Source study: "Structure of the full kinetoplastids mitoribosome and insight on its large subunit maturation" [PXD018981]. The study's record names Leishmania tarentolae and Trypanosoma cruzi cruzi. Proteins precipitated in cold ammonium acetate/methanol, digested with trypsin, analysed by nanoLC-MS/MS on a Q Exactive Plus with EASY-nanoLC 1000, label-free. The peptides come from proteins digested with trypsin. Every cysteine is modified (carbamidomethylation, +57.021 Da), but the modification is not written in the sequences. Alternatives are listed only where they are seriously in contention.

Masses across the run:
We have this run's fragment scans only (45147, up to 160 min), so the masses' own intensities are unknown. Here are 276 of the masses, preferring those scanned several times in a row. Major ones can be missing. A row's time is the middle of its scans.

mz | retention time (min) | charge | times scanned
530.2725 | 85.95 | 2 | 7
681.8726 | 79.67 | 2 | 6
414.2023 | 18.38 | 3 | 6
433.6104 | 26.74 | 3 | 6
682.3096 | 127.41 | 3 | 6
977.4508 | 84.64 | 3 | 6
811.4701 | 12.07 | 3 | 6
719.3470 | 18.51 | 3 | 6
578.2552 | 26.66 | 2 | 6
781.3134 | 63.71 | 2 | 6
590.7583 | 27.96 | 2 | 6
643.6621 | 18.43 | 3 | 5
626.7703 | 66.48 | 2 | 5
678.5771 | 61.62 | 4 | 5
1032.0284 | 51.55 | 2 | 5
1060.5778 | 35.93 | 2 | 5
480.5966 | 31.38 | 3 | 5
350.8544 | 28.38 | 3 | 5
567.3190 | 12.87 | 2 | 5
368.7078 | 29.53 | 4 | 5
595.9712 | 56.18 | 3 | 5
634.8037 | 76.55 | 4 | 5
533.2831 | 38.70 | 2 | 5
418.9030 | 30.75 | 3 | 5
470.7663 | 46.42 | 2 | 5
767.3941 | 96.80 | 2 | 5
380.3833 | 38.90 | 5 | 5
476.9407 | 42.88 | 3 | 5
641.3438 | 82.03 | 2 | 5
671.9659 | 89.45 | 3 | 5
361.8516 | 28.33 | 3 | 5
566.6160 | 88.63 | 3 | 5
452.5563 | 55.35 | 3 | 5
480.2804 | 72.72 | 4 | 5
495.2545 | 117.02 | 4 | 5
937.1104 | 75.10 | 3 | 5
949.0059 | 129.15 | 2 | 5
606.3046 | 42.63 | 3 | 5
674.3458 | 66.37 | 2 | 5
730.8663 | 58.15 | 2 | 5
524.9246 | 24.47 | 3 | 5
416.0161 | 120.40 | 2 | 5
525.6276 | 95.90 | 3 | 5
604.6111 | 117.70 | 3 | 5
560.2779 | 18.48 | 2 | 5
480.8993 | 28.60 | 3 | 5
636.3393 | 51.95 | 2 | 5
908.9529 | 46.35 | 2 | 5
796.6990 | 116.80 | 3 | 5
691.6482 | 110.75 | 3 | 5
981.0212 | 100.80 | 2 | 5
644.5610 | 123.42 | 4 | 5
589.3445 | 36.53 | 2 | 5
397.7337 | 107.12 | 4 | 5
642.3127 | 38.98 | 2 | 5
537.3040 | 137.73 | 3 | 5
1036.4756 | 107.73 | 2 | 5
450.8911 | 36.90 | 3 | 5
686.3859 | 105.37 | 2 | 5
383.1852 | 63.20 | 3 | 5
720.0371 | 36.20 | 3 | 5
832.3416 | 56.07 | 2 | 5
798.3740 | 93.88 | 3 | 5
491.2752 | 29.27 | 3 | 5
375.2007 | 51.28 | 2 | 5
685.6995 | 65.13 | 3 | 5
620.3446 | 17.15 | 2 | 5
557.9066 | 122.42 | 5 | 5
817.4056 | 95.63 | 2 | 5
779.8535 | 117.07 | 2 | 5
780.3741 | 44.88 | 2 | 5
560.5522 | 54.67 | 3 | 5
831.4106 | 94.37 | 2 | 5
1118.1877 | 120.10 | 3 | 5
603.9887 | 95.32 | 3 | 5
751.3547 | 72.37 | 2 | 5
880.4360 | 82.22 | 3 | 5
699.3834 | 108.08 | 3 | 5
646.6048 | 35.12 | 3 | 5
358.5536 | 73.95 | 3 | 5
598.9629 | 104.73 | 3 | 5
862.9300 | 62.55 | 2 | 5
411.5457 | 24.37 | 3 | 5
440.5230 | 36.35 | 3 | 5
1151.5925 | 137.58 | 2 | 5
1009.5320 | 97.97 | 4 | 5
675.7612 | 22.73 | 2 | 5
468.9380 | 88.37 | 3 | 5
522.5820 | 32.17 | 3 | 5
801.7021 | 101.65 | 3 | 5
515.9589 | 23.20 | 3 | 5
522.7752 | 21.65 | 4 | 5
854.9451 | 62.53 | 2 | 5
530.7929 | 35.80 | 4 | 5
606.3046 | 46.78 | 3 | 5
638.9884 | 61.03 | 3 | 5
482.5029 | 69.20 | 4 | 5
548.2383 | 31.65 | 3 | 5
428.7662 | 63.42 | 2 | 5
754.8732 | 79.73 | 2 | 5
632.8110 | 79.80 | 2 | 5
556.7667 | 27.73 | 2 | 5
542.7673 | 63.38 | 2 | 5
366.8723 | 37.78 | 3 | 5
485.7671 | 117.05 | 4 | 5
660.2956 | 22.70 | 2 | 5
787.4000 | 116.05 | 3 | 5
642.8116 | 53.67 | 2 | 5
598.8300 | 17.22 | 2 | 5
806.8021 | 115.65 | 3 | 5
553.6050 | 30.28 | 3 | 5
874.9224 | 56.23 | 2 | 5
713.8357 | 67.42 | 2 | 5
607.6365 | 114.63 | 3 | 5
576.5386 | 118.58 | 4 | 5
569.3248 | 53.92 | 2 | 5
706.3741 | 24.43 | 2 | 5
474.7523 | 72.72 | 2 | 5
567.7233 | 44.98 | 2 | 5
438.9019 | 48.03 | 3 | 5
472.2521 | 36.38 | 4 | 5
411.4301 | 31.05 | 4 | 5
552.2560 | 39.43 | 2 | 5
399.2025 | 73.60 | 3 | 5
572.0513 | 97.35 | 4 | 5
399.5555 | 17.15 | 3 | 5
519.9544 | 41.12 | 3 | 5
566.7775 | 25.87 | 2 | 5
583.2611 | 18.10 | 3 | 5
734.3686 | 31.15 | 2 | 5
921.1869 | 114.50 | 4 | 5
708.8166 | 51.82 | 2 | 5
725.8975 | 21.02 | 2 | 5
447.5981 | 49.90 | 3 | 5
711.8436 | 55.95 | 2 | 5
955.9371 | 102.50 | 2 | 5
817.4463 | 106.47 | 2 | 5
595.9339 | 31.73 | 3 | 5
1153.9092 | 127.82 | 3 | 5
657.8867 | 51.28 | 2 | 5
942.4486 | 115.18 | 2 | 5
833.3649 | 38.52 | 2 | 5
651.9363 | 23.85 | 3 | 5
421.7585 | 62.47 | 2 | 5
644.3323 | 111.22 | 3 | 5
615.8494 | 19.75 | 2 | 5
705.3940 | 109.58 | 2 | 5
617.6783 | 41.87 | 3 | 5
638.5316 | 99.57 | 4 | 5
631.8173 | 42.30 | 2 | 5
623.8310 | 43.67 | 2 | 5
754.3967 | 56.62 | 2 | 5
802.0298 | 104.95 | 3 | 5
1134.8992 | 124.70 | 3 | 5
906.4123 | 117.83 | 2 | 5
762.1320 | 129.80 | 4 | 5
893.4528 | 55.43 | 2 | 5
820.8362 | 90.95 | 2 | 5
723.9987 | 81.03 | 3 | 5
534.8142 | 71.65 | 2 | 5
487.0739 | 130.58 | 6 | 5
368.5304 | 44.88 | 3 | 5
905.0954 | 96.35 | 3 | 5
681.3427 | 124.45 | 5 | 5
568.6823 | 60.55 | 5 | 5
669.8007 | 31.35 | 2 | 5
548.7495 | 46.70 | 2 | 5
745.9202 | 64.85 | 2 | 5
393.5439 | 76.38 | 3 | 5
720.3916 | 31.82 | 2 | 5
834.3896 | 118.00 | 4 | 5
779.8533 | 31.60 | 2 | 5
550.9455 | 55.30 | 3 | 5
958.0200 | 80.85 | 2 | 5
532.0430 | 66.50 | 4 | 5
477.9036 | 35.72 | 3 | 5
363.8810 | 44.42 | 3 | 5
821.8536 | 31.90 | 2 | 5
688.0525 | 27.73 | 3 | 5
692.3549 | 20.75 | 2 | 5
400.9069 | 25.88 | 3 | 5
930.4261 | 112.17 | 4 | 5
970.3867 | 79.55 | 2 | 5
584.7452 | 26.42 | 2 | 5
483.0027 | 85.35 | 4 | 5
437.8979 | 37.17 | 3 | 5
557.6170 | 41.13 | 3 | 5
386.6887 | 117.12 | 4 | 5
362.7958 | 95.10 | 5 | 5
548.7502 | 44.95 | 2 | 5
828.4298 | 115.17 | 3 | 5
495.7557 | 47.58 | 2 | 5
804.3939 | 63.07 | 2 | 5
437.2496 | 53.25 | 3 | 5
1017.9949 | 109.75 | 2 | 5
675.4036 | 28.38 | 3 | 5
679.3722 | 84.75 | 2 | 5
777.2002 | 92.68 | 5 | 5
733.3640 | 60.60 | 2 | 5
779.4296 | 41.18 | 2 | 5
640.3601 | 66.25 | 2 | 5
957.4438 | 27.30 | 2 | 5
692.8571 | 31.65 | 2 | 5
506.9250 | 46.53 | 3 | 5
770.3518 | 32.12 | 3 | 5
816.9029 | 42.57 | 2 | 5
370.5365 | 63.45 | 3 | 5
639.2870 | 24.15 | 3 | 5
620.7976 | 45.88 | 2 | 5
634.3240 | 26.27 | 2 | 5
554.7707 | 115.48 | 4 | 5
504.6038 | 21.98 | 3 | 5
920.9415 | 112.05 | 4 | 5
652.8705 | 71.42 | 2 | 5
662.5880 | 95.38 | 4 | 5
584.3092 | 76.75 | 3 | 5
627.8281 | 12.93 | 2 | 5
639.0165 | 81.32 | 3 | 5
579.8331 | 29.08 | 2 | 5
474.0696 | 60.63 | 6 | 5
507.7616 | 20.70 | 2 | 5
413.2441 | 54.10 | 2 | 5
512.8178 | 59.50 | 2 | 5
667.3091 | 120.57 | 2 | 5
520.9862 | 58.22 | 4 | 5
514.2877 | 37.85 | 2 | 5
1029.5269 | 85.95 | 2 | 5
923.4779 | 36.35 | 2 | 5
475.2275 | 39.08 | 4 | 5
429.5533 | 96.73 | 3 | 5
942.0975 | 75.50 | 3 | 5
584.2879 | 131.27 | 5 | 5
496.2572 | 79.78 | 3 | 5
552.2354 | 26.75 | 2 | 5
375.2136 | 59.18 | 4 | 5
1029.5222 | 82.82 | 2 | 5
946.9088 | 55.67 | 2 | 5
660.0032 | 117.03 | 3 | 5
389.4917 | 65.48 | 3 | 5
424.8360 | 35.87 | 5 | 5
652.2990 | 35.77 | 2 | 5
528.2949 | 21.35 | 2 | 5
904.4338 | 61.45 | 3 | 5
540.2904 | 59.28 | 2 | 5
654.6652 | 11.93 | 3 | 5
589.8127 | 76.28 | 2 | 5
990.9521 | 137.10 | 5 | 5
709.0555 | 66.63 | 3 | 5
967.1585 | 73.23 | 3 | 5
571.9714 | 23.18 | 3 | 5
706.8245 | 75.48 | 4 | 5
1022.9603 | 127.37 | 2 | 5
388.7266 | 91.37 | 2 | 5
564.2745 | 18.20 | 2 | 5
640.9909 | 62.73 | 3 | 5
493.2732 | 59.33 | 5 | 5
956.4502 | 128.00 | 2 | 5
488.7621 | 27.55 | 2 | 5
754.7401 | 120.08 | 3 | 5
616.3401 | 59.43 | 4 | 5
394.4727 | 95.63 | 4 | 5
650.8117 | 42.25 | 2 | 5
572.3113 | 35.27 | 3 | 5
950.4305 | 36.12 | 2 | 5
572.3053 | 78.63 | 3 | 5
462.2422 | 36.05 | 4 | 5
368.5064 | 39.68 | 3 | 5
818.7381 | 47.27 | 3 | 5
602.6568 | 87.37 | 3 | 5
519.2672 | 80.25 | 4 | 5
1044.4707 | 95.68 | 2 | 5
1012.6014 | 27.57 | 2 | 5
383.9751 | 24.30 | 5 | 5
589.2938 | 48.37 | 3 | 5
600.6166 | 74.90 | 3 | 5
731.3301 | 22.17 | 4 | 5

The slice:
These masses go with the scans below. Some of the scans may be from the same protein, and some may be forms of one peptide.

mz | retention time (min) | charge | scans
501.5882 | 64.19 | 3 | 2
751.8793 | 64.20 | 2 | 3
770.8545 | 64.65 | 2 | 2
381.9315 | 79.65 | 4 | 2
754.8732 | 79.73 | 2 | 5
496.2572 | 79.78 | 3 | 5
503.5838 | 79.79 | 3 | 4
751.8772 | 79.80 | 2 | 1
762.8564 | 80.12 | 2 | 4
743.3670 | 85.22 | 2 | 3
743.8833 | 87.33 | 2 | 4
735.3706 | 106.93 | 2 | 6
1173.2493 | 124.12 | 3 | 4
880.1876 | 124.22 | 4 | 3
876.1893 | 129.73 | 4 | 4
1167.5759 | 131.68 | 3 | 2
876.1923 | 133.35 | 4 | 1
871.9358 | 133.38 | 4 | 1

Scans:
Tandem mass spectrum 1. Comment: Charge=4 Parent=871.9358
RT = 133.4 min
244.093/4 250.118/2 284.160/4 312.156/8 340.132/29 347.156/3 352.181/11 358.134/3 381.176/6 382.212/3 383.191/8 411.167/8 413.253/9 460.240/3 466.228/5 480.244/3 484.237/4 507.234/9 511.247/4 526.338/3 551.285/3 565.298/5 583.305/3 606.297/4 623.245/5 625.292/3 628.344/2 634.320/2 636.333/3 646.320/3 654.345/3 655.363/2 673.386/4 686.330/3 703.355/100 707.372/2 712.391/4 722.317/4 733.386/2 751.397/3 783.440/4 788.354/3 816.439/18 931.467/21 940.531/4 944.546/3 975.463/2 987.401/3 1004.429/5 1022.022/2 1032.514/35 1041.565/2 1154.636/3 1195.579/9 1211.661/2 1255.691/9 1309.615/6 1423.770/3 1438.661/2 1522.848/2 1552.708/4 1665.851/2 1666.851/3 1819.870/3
Peaks accounted for: y4 = 507.234, y5 = 606.297, y6 = 703.355, y6^2 = 352.181, y7 = 816.439, y8 = 931.467, y9 = 1032.514, y10 = 1195.579, y11 = 1309.615, y12 = 1438.661, y13 = 1552.708, y16 = 1819.870, b3 = 340.132, b4 = 411.167, b6 = 623.245, b7 = 722.317, b17 = 1665.851, y6-NH3 = 686.330, b10-H2O = 975.463, internal-NE = 244.093, internal-PVS = 284.160, internal-PDV = 312.156, internal-NEN = 358.134, internal-PAPD = 381.176, internal-APDV = 383.191, internal-PAPDV = 480.244, internal-PDVAT = 484.237, internal-PAVNE = 511.247, internal-PAPDVA = 551.285, internal-PDVATV = 583.305, internal-PAVNEN = 625.292, b17 M+1 = 1666.851
Rank 1: [Gln->pyro-Glu]-QMPAPDVATVAATSKLTPAVNENYTDIPVSNMR, probability 90%
From: dihydrolipoyllysine-residue acetyltransferase (ECC02_005820, A0A7J6Y4U5, Trypanosoma cruzi)

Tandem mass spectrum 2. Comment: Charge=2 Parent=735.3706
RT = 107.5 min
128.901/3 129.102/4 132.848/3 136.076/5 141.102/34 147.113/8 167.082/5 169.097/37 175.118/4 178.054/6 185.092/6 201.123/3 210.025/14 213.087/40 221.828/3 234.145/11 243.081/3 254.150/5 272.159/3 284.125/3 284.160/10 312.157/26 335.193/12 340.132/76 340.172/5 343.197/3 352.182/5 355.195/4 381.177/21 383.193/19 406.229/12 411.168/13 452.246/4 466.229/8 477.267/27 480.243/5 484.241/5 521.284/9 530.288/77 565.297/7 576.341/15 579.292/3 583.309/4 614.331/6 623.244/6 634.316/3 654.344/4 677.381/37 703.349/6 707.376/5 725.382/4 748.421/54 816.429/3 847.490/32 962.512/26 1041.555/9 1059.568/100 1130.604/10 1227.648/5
Compared with scan 1, the neutral mass is about 2014.99 Da lighter. Shared peaks include that scan's b3, b4 and b6.
Peaks accounted for: y1 = 147.113, y2 = 234.145, y3 = 335.193, y4 = 406.229, y5 = 477.267, y6 = 576.341, y7 = 677.381, y8 = 748.421, y9 = 847.490, y10 = 962.512, y11 = 1059.568, y11^2 = 530.288, y12 = 1130.604, y13 = 1227.648, y13^2 = 614.331, b2 = 243.081, b3 = 340.132, b4 = 411.168, b6 = 623.244, y1-H2O = 129.102, y11-H2O = 1041.555, y11-H2O^2 = 521.284, internal-PA-CO = 141.102, internal-PA = 169.097, internal-PD-CO = 185.092, internal-TV = 201.123, internal-PD = 213.087, internal-VAT-H2O = 254.150, internal-VAT = 272.159, internal-APD = 284.125, internal-PDV = 312.157, internal-ATVA = 343.197, internal-PAPD = 381.177, internal-APDV = 383.193, internal-PAPDV = 480.243, internal-PDVAT = 484.241, internal-PDVATV = 583.309
Rank 1: [Gln->pyro-Glu]-QMPAPDVATVAATSK, probability 99%
From: dihydrolipoyllysine-residue acetyltransferase (ECC02_005820, A0A7J6Y4U5, Trypanosoma cruzi)

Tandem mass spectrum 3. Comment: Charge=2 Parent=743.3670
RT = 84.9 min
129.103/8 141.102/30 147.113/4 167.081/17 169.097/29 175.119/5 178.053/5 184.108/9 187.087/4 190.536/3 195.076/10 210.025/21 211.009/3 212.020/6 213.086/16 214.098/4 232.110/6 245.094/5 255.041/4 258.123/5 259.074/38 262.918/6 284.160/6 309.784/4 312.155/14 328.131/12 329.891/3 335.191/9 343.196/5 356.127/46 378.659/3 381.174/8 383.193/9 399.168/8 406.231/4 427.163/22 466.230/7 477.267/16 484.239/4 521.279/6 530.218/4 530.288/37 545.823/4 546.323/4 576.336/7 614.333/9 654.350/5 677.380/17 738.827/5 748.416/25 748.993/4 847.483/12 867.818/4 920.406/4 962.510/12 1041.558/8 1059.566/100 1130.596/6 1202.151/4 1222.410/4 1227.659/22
Against scan 2, the neutral mass is about 15.99 Da heavier. The peaks in common include scan 2's y8, y9, y10, y11, y11^2, y12, y13 and y13^2. Shifted by that mass: scan 2's b2 to 259.074, b3 to 356.127, b4 to 427.163.
Peaks accounted for: y1 = 147.113, y3 = 335.191, y4 = 406.231, y5 = 477.267, y6 = 576.336, y7 = 677.380, y8 = 748.416, y9 = 847.483, y10 = 962.510, y11 = 1059.566, y11^2 = 530.288, y12 = 1130.596, y13 = 1227.659, y13^2 = 614.333, b2 = 259.074, b3 = 356.127, b4 = 427.163, y1-H2O = 129.103, y11-H2O = 1041.558, y11-H2O^2 = 521.279, b2-CH4SO = 195.076, a3 = 328.131, a4 = 399.168, internal-PA-CO = 141.102, internal-PA = 169.097, internal-PD = 213.086, internal-M[Oxidation]P = 245.094, internal-PDV = 312.155, internal-ATVA = 343.196, internal-PAPD = 381.174, internal-APDV = 383.193, internal-PDVAT = 484.239
Rank 1: [Gln->pyro-Glu]-QM[Oxidation]PAPDVATVAATSK, probability 99%
From: dihydrolipoyllysine-residue acetyltransferase (ECC02_005820, A0A7J6Y4U5, Trypanosoma cruzi)

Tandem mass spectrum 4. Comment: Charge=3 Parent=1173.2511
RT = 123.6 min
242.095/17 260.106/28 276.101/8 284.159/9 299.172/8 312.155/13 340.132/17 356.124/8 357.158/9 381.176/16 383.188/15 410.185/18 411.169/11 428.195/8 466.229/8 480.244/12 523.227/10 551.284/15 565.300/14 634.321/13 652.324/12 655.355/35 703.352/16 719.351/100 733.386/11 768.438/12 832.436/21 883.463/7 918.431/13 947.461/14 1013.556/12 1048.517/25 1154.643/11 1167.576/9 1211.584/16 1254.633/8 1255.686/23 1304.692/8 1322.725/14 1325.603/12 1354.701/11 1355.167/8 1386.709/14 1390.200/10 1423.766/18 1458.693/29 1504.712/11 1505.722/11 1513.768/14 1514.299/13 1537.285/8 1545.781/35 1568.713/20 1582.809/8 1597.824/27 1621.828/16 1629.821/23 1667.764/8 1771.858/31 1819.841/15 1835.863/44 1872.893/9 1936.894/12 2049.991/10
Peaks accounted for: y4 = 523.227, y6 = 719.351, y7 = 832.436, y8 = 947.461, y9 = 1048.517, y10 = 1211.584, y11 = 1325.603, y13 = 1568.713, y14 = 1667.764, y16 = 1835.863, y16^2 = 918.431, y17 = 1936.894, y18 = 2049.991, y23^2 = 1254.633, y25^2 = 1354.701, y26^2 = 1390.200, y29^2 = 1545.781, y31^2 = 1629.821, b2 = 260.106, b3 = 357.158, b4 = 428.195, y6-CH4SO = 655.355, y7-CH4SO = 768.438, y8-CH4SO = 883.463, y13-CH4SO = 1504.712, y16-CH4SO = 1771.858, y29-CH4SO^2 = 1513.768, y29-NH3^2 = 1537.285, y31-CH4SO^2 = 1597.824, b2-H2O = 242.095, b3-NH3 = 340.132, b4-H2O = 410.185, b4-NH3 = 411.169, precursor-NH3^3 = 1167.576, internal-PVS = 284.159, internal-PDV = 312.155, internal-PAPD = 381.176, internal-PAPDV = 480.244, internal-PAPDVA = 551.284, y13-CH4SO M+1 = 1505.722
Rank 1: QMPAPDVATVAATSKLTPAVNENYTDIPVSNM[Oxidation]R, probability 99%
From: dihydrolipoyllysine-residue acetyltransferase (ECC02_005820, A0A7J6Y4U5, Trypanosoma cruzi)

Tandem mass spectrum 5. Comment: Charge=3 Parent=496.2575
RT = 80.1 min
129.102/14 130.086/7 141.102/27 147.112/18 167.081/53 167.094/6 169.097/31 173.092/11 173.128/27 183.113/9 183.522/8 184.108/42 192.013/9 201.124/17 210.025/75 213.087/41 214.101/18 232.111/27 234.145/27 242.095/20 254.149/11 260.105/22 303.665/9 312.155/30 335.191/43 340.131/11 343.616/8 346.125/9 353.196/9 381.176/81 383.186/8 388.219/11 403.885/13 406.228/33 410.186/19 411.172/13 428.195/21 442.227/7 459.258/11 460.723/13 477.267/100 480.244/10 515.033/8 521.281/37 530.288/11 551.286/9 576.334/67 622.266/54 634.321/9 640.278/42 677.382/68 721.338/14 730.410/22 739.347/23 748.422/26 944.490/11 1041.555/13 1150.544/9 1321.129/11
Relative to scan 2, the neutral mass is about 17.02 Da heavier. Shared peaks include scan 2's y2, y3, y4, y5, y6, y7, y8 and y11^2. Moved by the same mass: scan 2's b2 to 260.105, b4 to 428.195, b6 to 640.278.
Peaks accounted for: y1 = 147.112, y2 = 234.145, y3 = 335.191, y4 = 406.228, y5 = 477.267, y6 = 576.334, y7 = 677.382, y8 = 748.422, y11^2 = 530.288, b2 = 260.105, b4 = 428.195, b6 = 640.278, b7 = 739.347, y1-H2O = 129.102, y1-NH3 = 130.086, y4-H2O = 388.219, y5-H2O = 459.258, y8-H2O = 730.410, y11-H2O = 1041.555, y11-H2O^2 = 521.281, b2-H2O = 242.095, b3-NH3 = 340.131, b4-H2O = 410.186, b4-NH3 = 411.172, b6-H2O = 622.266, b7-H2O = 721.338, a2 = 232.111, internal-PA-CO = 141.102, internal-PA = 169.097, internal-AT = 173.092, internal-TV-CO = 173.128, internal-TV-H2O = 183.113, internal-TV = 201.124, internal-PD = 213.087, internal-PDV = 312.155, internal-PAPD = 381.176, internal-PAPDV = 480.244
Rank 1: QMPAPDVATVAATSK, probability 99%
From: dihydrolipoyllysine-residue acetyltransferase (ECC02_005820, A0A7J6Y4U5, Trypanosoma cruzi)

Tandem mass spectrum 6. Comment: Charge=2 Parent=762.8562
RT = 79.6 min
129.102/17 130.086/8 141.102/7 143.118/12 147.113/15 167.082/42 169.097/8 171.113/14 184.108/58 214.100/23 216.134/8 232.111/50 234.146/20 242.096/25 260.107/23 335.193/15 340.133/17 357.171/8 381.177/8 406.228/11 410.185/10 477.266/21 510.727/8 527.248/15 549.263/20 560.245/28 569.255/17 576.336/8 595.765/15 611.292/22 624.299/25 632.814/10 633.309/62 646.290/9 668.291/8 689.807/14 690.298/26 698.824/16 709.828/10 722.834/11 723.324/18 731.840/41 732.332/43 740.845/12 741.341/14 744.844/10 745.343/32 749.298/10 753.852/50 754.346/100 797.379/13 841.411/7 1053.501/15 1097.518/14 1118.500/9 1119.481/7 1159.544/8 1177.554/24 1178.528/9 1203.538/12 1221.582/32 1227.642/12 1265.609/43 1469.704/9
Against scan 5, the neutral mass is about 37.95 Da heavier. Shared peaks include that scan's b2, y1, y2, y3, y4, y5 and y6. Moved by the same mass, divided by the ion's charge: that scan's y11^2 to 549.263.
Peaks accounted for: y1 = 147.113, y2 = 234.146, y3 = 335.193, y4 = 406.228, y5 = 477.266, y6 = 576.336, y11 = 1097.518, y11^2 = 549.263, y13 = 1265.609, y13^2 = 633.309, y14^2 = 698.824, b2 = 260.107, b11 = 1119.481, y1-H2O = 129.102, y1-NH3 = 130.086, y2-H2O = 216.134, y13-H2O^2 = 624.299, b2-H2O = 242.096, b3-NH3 = 340.133, b4-H2O = 410.185, a2 = 232.111, precursor-H2O^2 = 753.852, precursor-NH3^2 = 754.346, internal-PA-CO = 141.102, internal-VA-CO = 143.118, internal-PA = 169.097, internal-VA = 171.113
Rank 1: QMPAPDVATVAATSK and a calcium ion in place of two protons (+37.947 Da), position not fixed by the fragments, probability 90%
From: dihydrolipoyllysine-residue acetyltransferase (ECC02_005820, A0A7J6Y4U5, Trypanosoma cruzi)

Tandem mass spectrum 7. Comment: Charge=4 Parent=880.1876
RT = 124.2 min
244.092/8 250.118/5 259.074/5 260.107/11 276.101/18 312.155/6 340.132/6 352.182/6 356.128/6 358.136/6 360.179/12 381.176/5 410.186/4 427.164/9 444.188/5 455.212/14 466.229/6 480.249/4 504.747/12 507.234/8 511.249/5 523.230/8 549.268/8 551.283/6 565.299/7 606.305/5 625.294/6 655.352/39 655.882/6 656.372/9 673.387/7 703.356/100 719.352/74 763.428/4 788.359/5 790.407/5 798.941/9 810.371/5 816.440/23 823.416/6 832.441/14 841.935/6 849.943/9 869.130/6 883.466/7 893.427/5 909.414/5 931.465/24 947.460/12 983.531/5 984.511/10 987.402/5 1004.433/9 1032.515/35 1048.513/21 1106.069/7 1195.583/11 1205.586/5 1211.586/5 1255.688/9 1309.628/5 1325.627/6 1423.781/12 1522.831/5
Against scan 1, this peptide measures about 33.01 Da heavier. Recurring here: that scan's y5, y6, y6^2, y7, y8, y9, y10 and y11.
Peaks accounted for: y4 = 507.234, y5 = 606.305, y6 = 703.356, y6^2 = 352.182, y7 = 816.440, y8 = 931.465, y9 = 1032.515, y10 = 1195.583, y11 = 1309.628, b2 = 276.101, b4 = 444.188, b17^2 = 849.943, b20^2 = 983.531, b2-NH3 = 259.074, b3-NH3 = 356.128, b4-NH3 = 427.164, b5-H2O = 523.230, b9-H2O = 909.414, b16-H2O^2 = 790.407, internal-NE = 244.092, internal-PDV = 312.155, internal-NEN = 358.136, internal-PAPD = 381.176, internal-PAPDV = 480.249, internal-PAVNE = 511.249, internal-PAPDVA = 551.283, internal-PAVNEN = 625.294
Rank 1: QM[Oxidation]PAPDVATVAATSKLTPAVNENYTDIPVSNMR, probability 90%
From: dihydrolipoyllysine-residue acetyltransferase (ECC02_005820, A0A7J6Y4U5, Trypanosoma cruzi)

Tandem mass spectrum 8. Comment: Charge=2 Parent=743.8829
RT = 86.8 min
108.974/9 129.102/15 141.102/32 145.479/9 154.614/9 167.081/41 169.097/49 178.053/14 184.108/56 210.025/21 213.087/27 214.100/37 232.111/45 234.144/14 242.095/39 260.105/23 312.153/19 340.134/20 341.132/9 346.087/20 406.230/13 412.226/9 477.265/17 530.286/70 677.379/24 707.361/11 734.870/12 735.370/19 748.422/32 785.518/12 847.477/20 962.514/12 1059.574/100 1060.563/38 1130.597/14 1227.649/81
Same neutral mass as scan 5, in a different charge state, but 7 min later. The peaks in common include that scan's b2, y2, y4, y5, y7, y8 and y11^2.
Peaks accounted for: y2 = 234.144, y4 = 406.230, y5 = 477.265, y7 = 677.379, y8 = 748.422, y9 = 847.477, y10 = 962.514, y11 = 1059.574, y11^2 = 530.286, y12 = 1130.597, y13 = 1227.649, b2 = 260.105, y1-H2O = 129.102, b2-H2O = 242.095, b3-NH3 = 340.134, a2 = 232.111, precursor-H2O^2 = 734.870, precursor-NH3^2 = 735.370, internal-PA-CO = 141.102, internal-PA = 169.097, internal-PD = 213.087, internal-PDV = 312.153
Rank 1: QMPAPDVATVAATSK, probability 99%
From: dihydrolipoyllysine-residue acetyltransferase (ECC02_005820, A0A7J6Y4U5, Trypanosoma cruzi)

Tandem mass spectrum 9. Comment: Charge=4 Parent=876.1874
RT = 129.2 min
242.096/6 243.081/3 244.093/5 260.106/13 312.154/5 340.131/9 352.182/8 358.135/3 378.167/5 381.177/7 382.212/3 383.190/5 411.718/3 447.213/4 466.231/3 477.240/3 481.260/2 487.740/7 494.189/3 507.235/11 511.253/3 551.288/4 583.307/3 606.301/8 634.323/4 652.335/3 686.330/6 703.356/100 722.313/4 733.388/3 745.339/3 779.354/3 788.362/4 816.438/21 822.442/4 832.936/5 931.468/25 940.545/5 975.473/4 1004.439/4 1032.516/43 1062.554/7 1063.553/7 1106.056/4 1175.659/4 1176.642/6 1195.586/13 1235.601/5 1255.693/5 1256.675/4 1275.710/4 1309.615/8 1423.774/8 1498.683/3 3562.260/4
Compared with scan 7, this peptide measures about 16.00 Da lighter. Shared peaks include scan 7's y5, y6, y6^2, y7, y8, y9, y10 and y11. Shifted by that mass: scan 7's b2 to 260.106.
Peaks accounted for: y4 = 507.235, y5 = 606.301, y6 = 703.356, y6^2 = 352.182, y7 = 816.438, y8 = 931.468, y8^2 = 466.231, y9 = 1032.516, y10 = 1195.586, y11 = 1309.615, b2 = 260.106, b24^2 = 1235.601, y6-NH3 = 686.330, b2-H2O = 242.096, b2-NH3 = 243.081, b3-NH3 = 340.131, b7-NH3 = 722.313, b17-H2O^2 = 832.936, internal-NE = 244.093, internal-PDV = 312.154, internal-NEN = 358.135, internal-PAPD = 381.177, internal-APDV = 383.190, internal-NYTD = 494.189, internal-PAVNE = 511.253, internal-PDVATV = 583.307
Rank 1: QMPAPDVATVAATSKLTPAVNENYTDIPVSNMR, probability 90%
From: dihydrolipoyllysine-residue acetyltransferase (ECC02_005820, A0A7J6Y4U5, Trypanosoma cruzi)

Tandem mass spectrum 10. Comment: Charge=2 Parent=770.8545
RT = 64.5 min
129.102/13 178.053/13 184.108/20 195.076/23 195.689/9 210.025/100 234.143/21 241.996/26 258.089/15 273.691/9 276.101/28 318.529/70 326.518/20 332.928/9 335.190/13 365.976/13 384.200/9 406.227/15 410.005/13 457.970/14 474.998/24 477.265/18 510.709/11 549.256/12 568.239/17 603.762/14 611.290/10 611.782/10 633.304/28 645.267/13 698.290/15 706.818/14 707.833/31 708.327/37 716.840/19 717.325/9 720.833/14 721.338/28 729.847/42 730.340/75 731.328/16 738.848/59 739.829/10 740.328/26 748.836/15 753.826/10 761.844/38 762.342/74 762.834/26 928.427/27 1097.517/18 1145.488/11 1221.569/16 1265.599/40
Relative to scan 6, the neutral mass is about 16.00 Da heavier. The peaks in common include that scan's y2, y3, y4, y5, y11, y11^2, y13 and y13^2. Moved by the same mass, divided by the ion's charge: that scan's b2 to 276.101, y14^2 to 706.818.
Peaks accounted for: y2 = 234.143, y3 = 335.190, y4 = 406.227, y5 = 477.265, y11 = 1097.517, y11^2 = 549.256, y13 = 1265.599, y13^2 = 633.304, y14^2 = 706.818, b2 = 276.101, y1-H2O = 129.102, b2-H2O = 258.089, precursor-CH4SO^2 = 738.848, precursor-H2O^2 = 761.844, precursor-NH3^2 = 762.342
Rank 1: QM[Oxidation]PAPDVATVAATSK and a calcium ion in place of two protons (+37.947 Da), position not fixed by the fragments, probability 90%
From: dihydrolipoyllysine-residue acetyltransferase (ECC02_005820, A0A7J6Y4U5, Trypanosoma cruzi)

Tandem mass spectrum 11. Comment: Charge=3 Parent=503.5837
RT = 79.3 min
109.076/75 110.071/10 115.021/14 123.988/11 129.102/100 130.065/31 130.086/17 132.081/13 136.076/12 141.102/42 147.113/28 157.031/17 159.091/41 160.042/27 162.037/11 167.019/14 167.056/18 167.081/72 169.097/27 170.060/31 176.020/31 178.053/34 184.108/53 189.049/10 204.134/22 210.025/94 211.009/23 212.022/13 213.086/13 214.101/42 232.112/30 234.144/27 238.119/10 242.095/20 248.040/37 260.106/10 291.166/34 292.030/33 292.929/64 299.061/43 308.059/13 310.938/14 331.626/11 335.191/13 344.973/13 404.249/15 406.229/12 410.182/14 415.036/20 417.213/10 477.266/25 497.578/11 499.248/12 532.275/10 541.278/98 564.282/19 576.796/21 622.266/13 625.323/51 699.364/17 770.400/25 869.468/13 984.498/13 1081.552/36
Peaks accounted for: no ion series assigned
Rank 1: no confident match

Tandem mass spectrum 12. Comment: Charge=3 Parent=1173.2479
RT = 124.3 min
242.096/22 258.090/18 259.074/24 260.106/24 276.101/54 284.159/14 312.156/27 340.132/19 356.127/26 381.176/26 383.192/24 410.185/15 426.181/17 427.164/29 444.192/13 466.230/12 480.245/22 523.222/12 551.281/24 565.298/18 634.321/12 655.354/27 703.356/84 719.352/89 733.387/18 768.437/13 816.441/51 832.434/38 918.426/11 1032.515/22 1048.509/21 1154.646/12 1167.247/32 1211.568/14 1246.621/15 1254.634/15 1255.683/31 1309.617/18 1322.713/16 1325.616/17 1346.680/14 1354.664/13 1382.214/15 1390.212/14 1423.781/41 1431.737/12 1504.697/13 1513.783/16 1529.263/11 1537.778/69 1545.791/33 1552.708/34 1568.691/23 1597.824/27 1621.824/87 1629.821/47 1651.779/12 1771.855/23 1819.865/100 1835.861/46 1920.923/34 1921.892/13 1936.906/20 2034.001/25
The same neutral mass as scan 7, at another charge and at about the same time. Recurring here: scan 7's b2, b4, y6, y7, y9 and y11.
Peaks accounted for: y6 = 703.356, y7 = 816.441, y9 = 1032.515, y11 = 1309.617, y13 = 1552.708, y14 = 1651.779, y16 = 1819.865, y17 = 1920.923, y18 = 2034.001, y23^2 = 1246.621, y25^2 = 1346.680, y26^2 = 1382.214, y27^2 = 1431.737, y29^2 = 1537.778, y31^2 = 1621.824, b2 = 276.101, b4 = 444.192, b16 = 1597.824, y29-NH3^2 = 1529.263, b2-H2O = 258.090, b2-NH3 = 259.074, b3-NH3 = 356.127, b4-H2O = 426.181, b4-NH3 = 427.164, precursor-H2O^3 = 1167.247, internal-PVS = 284.159, internal-PDV = 312.156, internal-PAPD = 381.176, internal-APDV = 383.192, internal-PAPDV = 480.245, internal-PAPDVA = 551.281
Rank 1: QM[Oxidation]PAPDVATVAATSKLTPAVNENYTDIPVSNMR, probability 99%
From: dihydrolipoyllysine-residue acetyltransferase (ECC02_005820, A0A7J6Y4U5, Trypanosoma cruzi)

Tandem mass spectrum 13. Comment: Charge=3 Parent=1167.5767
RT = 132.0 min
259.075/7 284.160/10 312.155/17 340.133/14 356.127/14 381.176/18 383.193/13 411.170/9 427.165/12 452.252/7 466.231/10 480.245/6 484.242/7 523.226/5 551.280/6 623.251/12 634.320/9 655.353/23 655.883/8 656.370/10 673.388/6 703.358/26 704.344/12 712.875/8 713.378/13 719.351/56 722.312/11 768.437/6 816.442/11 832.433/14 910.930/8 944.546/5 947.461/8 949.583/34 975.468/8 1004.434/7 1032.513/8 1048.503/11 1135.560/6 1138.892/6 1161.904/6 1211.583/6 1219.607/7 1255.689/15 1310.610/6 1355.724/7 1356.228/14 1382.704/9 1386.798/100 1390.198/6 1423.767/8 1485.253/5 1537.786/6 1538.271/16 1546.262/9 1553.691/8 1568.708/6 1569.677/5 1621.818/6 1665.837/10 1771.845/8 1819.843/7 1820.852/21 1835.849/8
Compared with scan 1, the neutral mass is about 15.99 Da heavier. Recurring here: scan 1's b3, b4, b6, b7 and b17. Moved by the same mass: that scan's y4 to 523.226, y6 to 719.351, y7 to 832.433, y8 to 947.461, y9 to 1048.503.
Peaks accounted for: y4 = 523.226, y6 = 719.351, y7 = 832.433, y8 = 947.461, y9 = 1048.503, y10 = 1211.583, y13 = 1568.708, y16 = 1835.849, y26^2 = 1390.198, b3 = 340.133, b4 = 411.170, b6 = 623.251, b7 = 722.312, b12 = 1135.560, b17 = 1665.837, y6-CH4SO = 655.353, y7-CH4SO = 768.437, b10-H2O = 975.468, b27-H2O^2 = 1382.704, precursor-NH3^3 = 1161.904, internal-PVS = 284.160, internal-PDV = 312.155, internal-PAPD = 381.176, internal-APDV = 383.193, internal-PAPDV = 480.245, internal-PDVAT = 484.242, internal-PAPDVA = 551.280
Rank 1: [Gln->pyro-Glu]-QMPAPDVATVAATSKLTPAVNENYTDIPVSNM[Oxidation]R, probability 90%
From: dihydrolipoyllysine-residue acetyltransferase (ECC02_005820, A0A7J6Y4U5, Trypanosoma cruzi)

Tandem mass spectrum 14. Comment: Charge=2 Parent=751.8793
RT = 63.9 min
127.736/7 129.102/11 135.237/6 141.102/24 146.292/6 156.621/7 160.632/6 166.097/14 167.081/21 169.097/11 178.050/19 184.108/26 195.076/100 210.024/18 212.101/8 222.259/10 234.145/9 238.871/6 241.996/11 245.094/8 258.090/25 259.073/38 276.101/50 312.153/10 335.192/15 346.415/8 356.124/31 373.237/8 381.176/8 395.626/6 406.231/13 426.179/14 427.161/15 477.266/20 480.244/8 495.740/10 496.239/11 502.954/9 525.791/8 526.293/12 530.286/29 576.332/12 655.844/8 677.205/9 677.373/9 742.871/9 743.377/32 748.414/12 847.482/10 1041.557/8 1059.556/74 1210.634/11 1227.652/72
Compared with scan 8, this peptide measures about 15.99 Da heavier. Recurring here: scan 8's y4, y5, y7, y8, y9, y11, y11^2 and y13. Moved by the same mass: that scan's b2 to 276.101.
Peaks accounted for: y2 = 234.145, y3 = 335.192, y4 = 406.231, y5 = 477.266, y6 = 576.332, y7 = 677.373, y8 = 748.414, y9 = 847.482, y11 = 1059.556, y11^2 = 530.286, y13 = 1227.652, b2 = 276.101, y1-H2O = 129.102, y11-H2O = 1041.557, y13-NH3 = 1210.634, b2-CH4SO = 212.101, b2-H2O = 258.090, b2-NH3 = 259.073, b3-NH3 = 356.124, b4-H2O = 426.179, b4-NH3 = 427.161, precursor-H2O^2 = 742.871, internal-PA-CO = 141.102, internal-PA = 169.097, internal-M[Oxidation]P = 245.094, internal-PDV = 312.153, internal-PAPD = 381.176, internal-PAPDV = 480.244
Rank 1: QM[Oxidation]PAPDVATVAATSK, probability 99%
From: dihydrolipoyllysine-residue acetyltransferase (ECC02_005820, A0A7J6Y4U5, Trypanosoma cruzi)

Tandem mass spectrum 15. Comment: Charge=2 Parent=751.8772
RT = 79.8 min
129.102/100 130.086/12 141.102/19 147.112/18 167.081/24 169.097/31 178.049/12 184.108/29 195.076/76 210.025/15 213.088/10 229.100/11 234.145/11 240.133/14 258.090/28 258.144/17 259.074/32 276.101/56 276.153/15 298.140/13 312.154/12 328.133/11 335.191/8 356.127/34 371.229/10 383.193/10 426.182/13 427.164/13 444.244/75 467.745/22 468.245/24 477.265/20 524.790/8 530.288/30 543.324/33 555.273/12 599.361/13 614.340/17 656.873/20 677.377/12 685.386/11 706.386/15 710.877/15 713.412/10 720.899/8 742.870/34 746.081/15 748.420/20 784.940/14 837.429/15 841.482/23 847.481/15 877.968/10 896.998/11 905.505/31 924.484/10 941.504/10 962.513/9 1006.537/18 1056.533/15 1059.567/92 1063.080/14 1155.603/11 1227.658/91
Same precursor as scan 14, but 16 min later. The peaks in common include scan 14's y3, y5, y7, y8, y9, y11, y11^2 and y13.
Peaks accounted for: y1 = 147.112, y2 = 234.145, y3 = 335.191, y5 = 477.265, y7 = 677.377, y8 = 748.420, y9 = 847.481, y10 = 962.513, y11 = 1059.567, y11^2 = 530.288, y13 = 1227.658, b2 = 276.101, y1-H2O = 129.102, y1-NH3 = 130.086, b2-H2O = 258.090, b2-NH3 = 259.074, b3-NH3 = 356.127, b4-H2O = 426.182, b4-NH3 = 427.164, precursor-H2O^2 = 742.870, internal-PDV = 312.154, internal-VATV = 371.229, internal-APDV = 383.193
Rank 1: QM[Oxidation]PAPDVATVAATSK, probability 99%
From: dihydrolipoyllysine-residue acetyltransferase (ECC02_005820, A0A7J6Y4U5, Trypanosoma cruzi)

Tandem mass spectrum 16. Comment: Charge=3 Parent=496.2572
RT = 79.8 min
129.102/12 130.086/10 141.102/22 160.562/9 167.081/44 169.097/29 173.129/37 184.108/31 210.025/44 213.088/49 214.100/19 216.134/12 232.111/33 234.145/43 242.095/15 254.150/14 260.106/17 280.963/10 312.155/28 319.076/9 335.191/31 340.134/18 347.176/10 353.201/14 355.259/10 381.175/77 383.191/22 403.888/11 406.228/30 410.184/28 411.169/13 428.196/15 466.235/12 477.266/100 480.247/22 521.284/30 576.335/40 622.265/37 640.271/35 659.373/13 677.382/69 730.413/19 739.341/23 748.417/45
Same precursor as scan 5 and at about the same time. Recurring here: that scan's b7, y2, y3, y4, y5, y6, y7 and y8.
Peaks accounted for: y2 = 234.145, y3 = 335.191, y4 = 406.228, y5 = 477.266, y6 = 576.335, y7 = 677.382, y8 = 748.417, b2 = 260.106, b4 = 428.196, b6 = 640.271, b7 = 739.341, y1-H2O = 129.102, y1-NH3 = 130.086, y2-H2O = 216.134, y7-H2O = 659.373, y8-H2O = 730.413, y11-H2O^2 = 521.284, b2-H2O = 242.095, b3-NH3 = 340.134, b4-H2O = 410.184, b4-NH3 = 411.169, b6-H2O = 622.265, a2 = 232.111, internal-PA-CO = 141.102, internal-PA = 169.097, internal-PD = 213.088, internal-PDV = 312.155, internal-PAPD = 381.175, internal-APDV = 383.191, internal-PAPDV = 480.247
Rank 1: QMPAPDVATVAATSK, probability 99%
From: dihydrolipoyllysine-residue acetyltransferase (ECC02_005820, A0A7J6Y4U5, Trypanosoma cruzi)

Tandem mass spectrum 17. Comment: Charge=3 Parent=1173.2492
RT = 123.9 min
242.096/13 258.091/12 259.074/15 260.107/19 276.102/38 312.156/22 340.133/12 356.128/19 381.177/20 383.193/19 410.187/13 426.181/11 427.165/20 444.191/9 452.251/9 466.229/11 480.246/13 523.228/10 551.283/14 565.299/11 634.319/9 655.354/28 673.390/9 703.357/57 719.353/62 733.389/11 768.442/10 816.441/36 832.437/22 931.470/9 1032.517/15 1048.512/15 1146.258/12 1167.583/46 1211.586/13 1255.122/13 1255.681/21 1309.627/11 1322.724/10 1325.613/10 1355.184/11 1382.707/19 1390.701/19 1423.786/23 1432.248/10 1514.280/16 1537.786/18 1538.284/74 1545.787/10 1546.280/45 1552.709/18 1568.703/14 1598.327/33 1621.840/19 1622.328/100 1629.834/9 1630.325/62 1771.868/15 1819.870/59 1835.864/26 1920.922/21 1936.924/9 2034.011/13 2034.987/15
The same precursor as scan 12 and at about the same time. Shared peaks include that scan's y9, y11, y13, y16, y17, y18, y29^2 and y31^2.
Peaks accounted for: y6 = 703.357, y7 = 816.441, y8 = 931.470, y9 = 1032.517, y11 = 1309.627, y13 = 1552.709, y16 = 1819.870, y17 = 1920.922, y18 = 2034.011, y29^2 = 1537.786, y31^2 = 1621.840, b2 = 276.102, b4 = 444.191, b2-H2O = 258.091, b2-NH3 = 259.074, b3-NH3 = 356.128, b4-H2O = 426.181, b4-NH3 = 427.165, precursor-NH3^3 = 1167.583, internal-PDV = 312.156, internal-PAPD = 381.177, internal-APDV = 383.193, internal-PAPDV = 480.246, internal-PAPDVA = 551.283
Rank 1: QM[Oxidation]PAPDVATVAATSKLTPAVNENYTDIPVSNMR, probability 90%
From: dihydrolipoyllysine-residue acetyltransferase (ECC02_005820, A0A7J6Y4U5, Trypanosoma cruzi)

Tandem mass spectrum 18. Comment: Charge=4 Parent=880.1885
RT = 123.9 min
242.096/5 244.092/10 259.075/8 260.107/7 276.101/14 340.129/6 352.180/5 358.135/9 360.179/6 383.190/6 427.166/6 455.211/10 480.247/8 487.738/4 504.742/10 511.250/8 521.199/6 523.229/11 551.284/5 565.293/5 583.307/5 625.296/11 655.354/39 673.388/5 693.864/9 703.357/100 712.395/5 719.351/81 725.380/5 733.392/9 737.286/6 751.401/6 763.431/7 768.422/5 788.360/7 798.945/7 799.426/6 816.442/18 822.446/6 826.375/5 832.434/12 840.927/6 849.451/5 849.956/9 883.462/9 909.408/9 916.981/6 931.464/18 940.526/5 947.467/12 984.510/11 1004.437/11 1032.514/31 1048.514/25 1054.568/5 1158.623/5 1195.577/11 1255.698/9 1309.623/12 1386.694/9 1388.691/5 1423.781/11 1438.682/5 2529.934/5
The same neutral mass as scan 17, at another charge and at about the same time. The peaks in common include scan 17's b2, y6, y7, y8, y9 and y11.
Peaks accounted for: y6 = 703.357, y6^2 = 352.180, y7 = 816.442, y8 = 931.464, y9 = 1032.514, y10 = 1195.577, y11 = 1309.623, y12 = 1438.682, b2 = 276.101, b8 = 826.375, b16^2 = 799.426, b2-NH3 = 259.075, b4-NH3 = 427.166, b5-H2O = 523.229, b9-H2O = 909.408, b17-H2O^2 = 840.927, internal-NEN = 358.135, internal-APDV = 383.190, internal-PAPDV = 480.247, internal-PAVNE = 511.250, internal-NENY = 521.199, internal-PAPDVA = 551.284, internal-PDVATV = 583.307, internal-PAVNEN = 625.296
Rank 1: QM[Oxidation]PAPDVATVAATSKLTPAVNENYTDIPVSNMR, probability 90%
From: dihydrolipoyllysine-residue acetyltransferase (ECC02_005820, A0A7J6Y4U5, Trypanosoma cruzi)

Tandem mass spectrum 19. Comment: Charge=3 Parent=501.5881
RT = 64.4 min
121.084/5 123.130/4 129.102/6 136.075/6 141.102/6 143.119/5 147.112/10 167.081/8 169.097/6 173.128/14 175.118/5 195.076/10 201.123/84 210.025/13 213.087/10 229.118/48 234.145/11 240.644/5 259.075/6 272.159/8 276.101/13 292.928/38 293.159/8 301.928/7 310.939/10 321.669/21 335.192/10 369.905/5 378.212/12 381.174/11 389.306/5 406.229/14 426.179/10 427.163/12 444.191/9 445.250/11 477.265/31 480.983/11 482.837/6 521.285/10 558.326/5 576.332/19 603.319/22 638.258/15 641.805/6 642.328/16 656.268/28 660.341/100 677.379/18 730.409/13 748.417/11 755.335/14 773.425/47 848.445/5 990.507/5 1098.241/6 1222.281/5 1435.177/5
Same neutral mass as scan 14, at another charge. Shared peaks include scan 14's b2, y2, y3, y4, y5, y6, y7 and y8.
Peaks accounted for: y1 = 147.112, y2 = 234.145, y3 = 335.192, y4 = 406.229, y5 = 477.265, y6 = 576.332, y7 = 677.379, y8 = 748.417, b2 = 276.101, b4 = 444.191, b6 = 656.268, b7 = 755.335, y1-H2O = 129.102, y6-H2O = 558.326, y8-H2O = 730.409, y11-H2O^2 = 521.285, b2-NH3 = 259.075, b4-H2O = 426.179, b4-NH3 = 427.163, b6-H2O = 638.258, internal-VAT = 272.159, internal-PAPD = 381.174
Rank 1: QM[Oxidation]PAPDVATVAATSK, probability 99%
From: dihydrolipoyllysine-residue acetyltransferase (ECC02_005820, A0A7J6Y4U5, Trypanosoma cruzi)

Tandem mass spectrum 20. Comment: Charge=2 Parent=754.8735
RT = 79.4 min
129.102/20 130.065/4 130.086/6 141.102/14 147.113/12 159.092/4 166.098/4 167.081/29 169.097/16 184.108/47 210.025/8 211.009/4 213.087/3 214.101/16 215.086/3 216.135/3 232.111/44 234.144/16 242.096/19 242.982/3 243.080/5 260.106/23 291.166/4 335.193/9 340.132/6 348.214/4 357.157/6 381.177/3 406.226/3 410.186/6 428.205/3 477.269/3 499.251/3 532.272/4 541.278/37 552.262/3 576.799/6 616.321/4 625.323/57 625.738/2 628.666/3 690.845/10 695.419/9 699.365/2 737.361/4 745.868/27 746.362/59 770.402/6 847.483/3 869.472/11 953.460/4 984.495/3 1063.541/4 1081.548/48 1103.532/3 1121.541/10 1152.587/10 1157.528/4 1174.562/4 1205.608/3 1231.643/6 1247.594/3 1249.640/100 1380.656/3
Peaks accounted for: no ion series assigned
Rank 1: no reliable match

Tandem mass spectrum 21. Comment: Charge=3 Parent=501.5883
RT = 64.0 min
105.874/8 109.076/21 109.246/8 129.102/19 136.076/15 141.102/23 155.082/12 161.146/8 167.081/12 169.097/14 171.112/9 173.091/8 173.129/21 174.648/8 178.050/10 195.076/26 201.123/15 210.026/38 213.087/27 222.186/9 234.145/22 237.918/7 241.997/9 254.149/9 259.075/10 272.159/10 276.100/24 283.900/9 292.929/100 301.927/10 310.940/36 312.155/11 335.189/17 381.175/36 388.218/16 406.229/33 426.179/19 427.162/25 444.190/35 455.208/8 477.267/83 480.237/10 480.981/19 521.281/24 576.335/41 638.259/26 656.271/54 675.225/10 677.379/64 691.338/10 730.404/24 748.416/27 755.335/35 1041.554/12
The same precursor as scan 19 and at about the same time. The peaks in common include that scan's b7, y2, y3, y4, y5, y6, y7 and y8.
Peaks accounted for: y2 = 234.145, y3 = 335.189, y4 = 406.229, y5 = 477.267, y6 = 576.335, y7 = 677.379, y8 = 748.416, b2 = 276.100, b4 = 444.190, b6 = 656.271, b7 = 755.335, y1-H2O = 129.102, y4-H2O = 388.218, y8-H2O = 730.404, y11-H2O = 1041.554, y11-H2O^2 = 521.281, b2-NH3 = 259.075, b4-H2O = 426.179, b4-NH3 = 427.162, b6-H2O = 638.259, b7-CH4SO = 691.338, internal-PA-CO = 141.102, internal-AT-H2O = 155.082, internal-PA = 169.097, internal-VA = 171.112, internal-AT = 173.091, internal-TV-CO = 173.129, internal-TV = 201.123, internal-PD = 213.087, internal-VAT-H2O = 254.149, internal-VAT = 272.159, internal-PDV = 312.155, internal-PAPD = 381.175
Rank 1: QM[Oxidation]PAPDVATVAATSK, probability 99%
From: dihydrolipoyllysine-residue acetyltransferase (ECC02_005820, A0A7J6Y4U5, Trypanosoma cruzi)

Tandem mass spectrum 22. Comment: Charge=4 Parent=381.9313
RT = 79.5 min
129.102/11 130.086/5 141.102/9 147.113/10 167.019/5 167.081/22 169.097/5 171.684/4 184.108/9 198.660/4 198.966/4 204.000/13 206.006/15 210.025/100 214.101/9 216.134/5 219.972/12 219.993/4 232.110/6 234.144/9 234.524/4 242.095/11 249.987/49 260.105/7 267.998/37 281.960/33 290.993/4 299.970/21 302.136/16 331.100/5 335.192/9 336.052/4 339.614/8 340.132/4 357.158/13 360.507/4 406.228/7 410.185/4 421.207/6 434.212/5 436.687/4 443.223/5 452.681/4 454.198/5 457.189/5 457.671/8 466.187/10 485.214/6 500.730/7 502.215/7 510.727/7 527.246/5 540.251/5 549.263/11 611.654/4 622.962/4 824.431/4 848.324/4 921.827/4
The same neutral mass as scan 6, in a different charge state and at about the same time. The peaks in common include scan 6's b2, y1, y2, y3, y4 and y11^2.
Peaks accounted for: y1 = 147.113, y2 = 234.144, y3 = 335.192, y4 = 406.228, y10^2 = 500.730, y11^2 = 549.263, b2 = 260.105, b3 = 357.158, b8 = 848.324, y1-H2O = 129.102, y1-NH3 = 130.086, y2-H2O = 216.134, y11-H2O^2 = 540.251, b2-H2O = 242.095, b3-NH3 = 340.132, b4-H2O = 410.185, a2 = 232.110
Rank 1: QMPAPDVATVAATSK and a calcium ion in place of two protons (+37.947 Da), position not fixed by the fragments, probability 90%
From: dihydrolipoyllysine-residue acetyltransferase (ECC02_005820, A0A7J6Y4U5, Trypanosoma cruzi)

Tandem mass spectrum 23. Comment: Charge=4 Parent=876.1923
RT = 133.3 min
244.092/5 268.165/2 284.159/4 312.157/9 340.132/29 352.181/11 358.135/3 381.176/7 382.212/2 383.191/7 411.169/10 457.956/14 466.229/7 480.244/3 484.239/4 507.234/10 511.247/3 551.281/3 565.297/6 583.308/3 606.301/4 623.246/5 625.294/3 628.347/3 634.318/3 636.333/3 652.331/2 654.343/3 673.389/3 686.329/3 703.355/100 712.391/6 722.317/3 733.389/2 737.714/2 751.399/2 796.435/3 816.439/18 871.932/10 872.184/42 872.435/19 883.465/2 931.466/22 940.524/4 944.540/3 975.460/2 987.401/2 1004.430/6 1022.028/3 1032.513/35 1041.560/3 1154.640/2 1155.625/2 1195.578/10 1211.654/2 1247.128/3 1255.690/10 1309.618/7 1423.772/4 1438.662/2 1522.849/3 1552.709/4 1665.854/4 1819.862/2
The same precursor as scan 9, but 4 min later. The peaks in common include scan 9's y5, y6, y6^2, y7, y8, y9, y10 and y11.
Peaks accounted for: y4 = 507.234, y5 = 606.301, y6 = 703.355, y6^2 = 352.181, y7 = 816.439, y8 = 931.466, y9 = 1032.513, y10 = 1195.578, y11 = 1309.618, y12 = 1438.662, y13 = 1552.709, y16 = 1819.862, y6-NH3 = 686.329, b3-NH3 = 340.132, b4-NH3 = 411.169, b6-NH3 = 623.246, b7-NH3 = 722.317, b17-NH3 = 1665.854, precursor-NH3^4 = 871.932, internal-NE = 244.092, internal-PAV = 268.165, internal-PVS = 284.159, internal-PDV = 312.157, internal-NEN = 358.135, internal-PAPD = 381.176, internal-APDV = 383.191, internal-PAPDV = 480.244, internal-PDVAT = 484.239, internal-PAVNE = 511.247, internal-PAPDVA = 551.281, internal-PDVATV = 583.308, internal-PAVNEN = 625.294
Rank 1: QMPAPDVATVAATSKLTPAVNENYTDIPVSNMR, probability 90%
From: dihydrolipoyllysine-residue acetyltransferase (ECC02_005820, A0A7J6Y4U5, Trypanosoma cruzi)

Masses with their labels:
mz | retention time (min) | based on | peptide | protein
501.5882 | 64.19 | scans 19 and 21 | QM[Oxidation]PAPDVATVAATSK | dihydrolipoyllysine-residue acetyltransferase (A0A7J6Y4U5)
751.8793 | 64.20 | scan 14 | QM[Oxidation]PAPDVATVAATSK | dihydrolipoyllysine-residue acetyltransferase (A0A7J6Y4U5)
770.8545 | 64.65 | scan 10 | QM[Oxidation]PAPDVATVAATSK with a calcium ion in place of two protons (+37.947 Da) (unlocalised) | dihydrolipoyllysine-residue acetyltransferase (A0A7J6Y4U5)
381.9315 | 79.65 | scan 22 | QMPAPDVATVAATSK with a calcium ion in place of two protons (+37.947 Da) (unlocalised) | dihydrolipoyllysine-residue acetyltransferase (A0A7J6Y4U5)
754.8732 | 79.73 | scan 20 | unknown | -
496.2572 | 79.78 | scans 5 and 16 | QMPAPDVATVAATSK | dihydrolipoyllysine-residue acetyltransferase (A0A7J6Y4U5)
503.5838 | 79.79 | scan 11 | unknown | -
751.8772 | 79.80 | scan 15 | QM[Oxidation]PAPDVATVAATSK | dihydrolipoyllysine-residue acetyltransferase (A0A7J6Y4U5)
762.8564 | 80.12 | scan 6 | QMPAPDVATVAATSK + a calcium ion in place of two protons (+37.947 Da) (site open) | dihydrolipoyllysine-residue acetyltransferase (A0A7J6Y4U5)
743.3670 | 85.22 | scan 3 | [Gln->pyro-Glu]-QM[Oxidation]PAPDVATVAATSK | dihydrolipoyllysine-residue acetyltransferase (A0A7J6Y4U5)
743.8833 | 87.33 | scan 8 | QMPAPDVATVAATSK | dihydrolipoyllysine-residue acetyltransferase (A0A7J6Y4U5)
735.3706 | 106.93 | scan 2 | [Gln->pyro-Glu]-QMPAPDVATVAATSK | dihydrolipoyllysine-residue acetyltransferase (A0A7J6Y4U5)
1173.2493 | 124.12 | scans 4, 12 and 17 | QMPAPDVATVAATSKLTPAVNENYTDIPVSNM[Oxidation]R | dihydrolipoyllysine-residue acetyltransferase (A0A7J6Y4U5)
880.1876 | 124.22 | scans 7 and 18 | QM[Oxidation]PAPDVATVAATSKLTPAVNENYTDIPVSNMR | dihydrolipoyllysine-residue acetyltransferase (A0A7J6Y4U5)
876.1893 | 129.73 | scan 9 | QMPAPDVATVAATSKLTPAVNENYTDIPVSNMR | dihydrolipoyllysine-residue acetyltransferase (A0A7J6Y4U5)
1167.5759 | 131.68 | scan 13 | [Gln->pyro-Glu]-QMPAPDVATVAATSKLTPAVNENYTDIPVSNM[Oxidation]R | dihydrolipoyllysine-residue acetyltransferase (A0A7J6Y4U5)
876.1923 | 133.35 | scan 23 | QMPAPDVATVAATSKLTPAVNENYTDIPVSNMR | dihydrolipoyllysine-residue acetyltransferase (A0A7J6Y4U5)
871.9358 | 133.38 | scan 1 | [Gln->pyro-Glu]-QMPAPDVATVAATSKLTPAVNENYTDIPVSNMR | dihydrolipoyllysine-residue acetyltransferase (A0A7J6Y4U5)

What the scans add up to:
- Scans 1, 2, 3, 4, 5, 6, 7, 8, 9, 10, 12, 13, 14, 15, 16, 17, 18, 19, 21, 22 and 23: 2 peptides of dihydrolipoyllysine-residue acetyltransferase (ECC02_005820, A0A7J6Y4U5, Trypanosoma cruzi). These scans cover residues 214-246 of its 471 residues.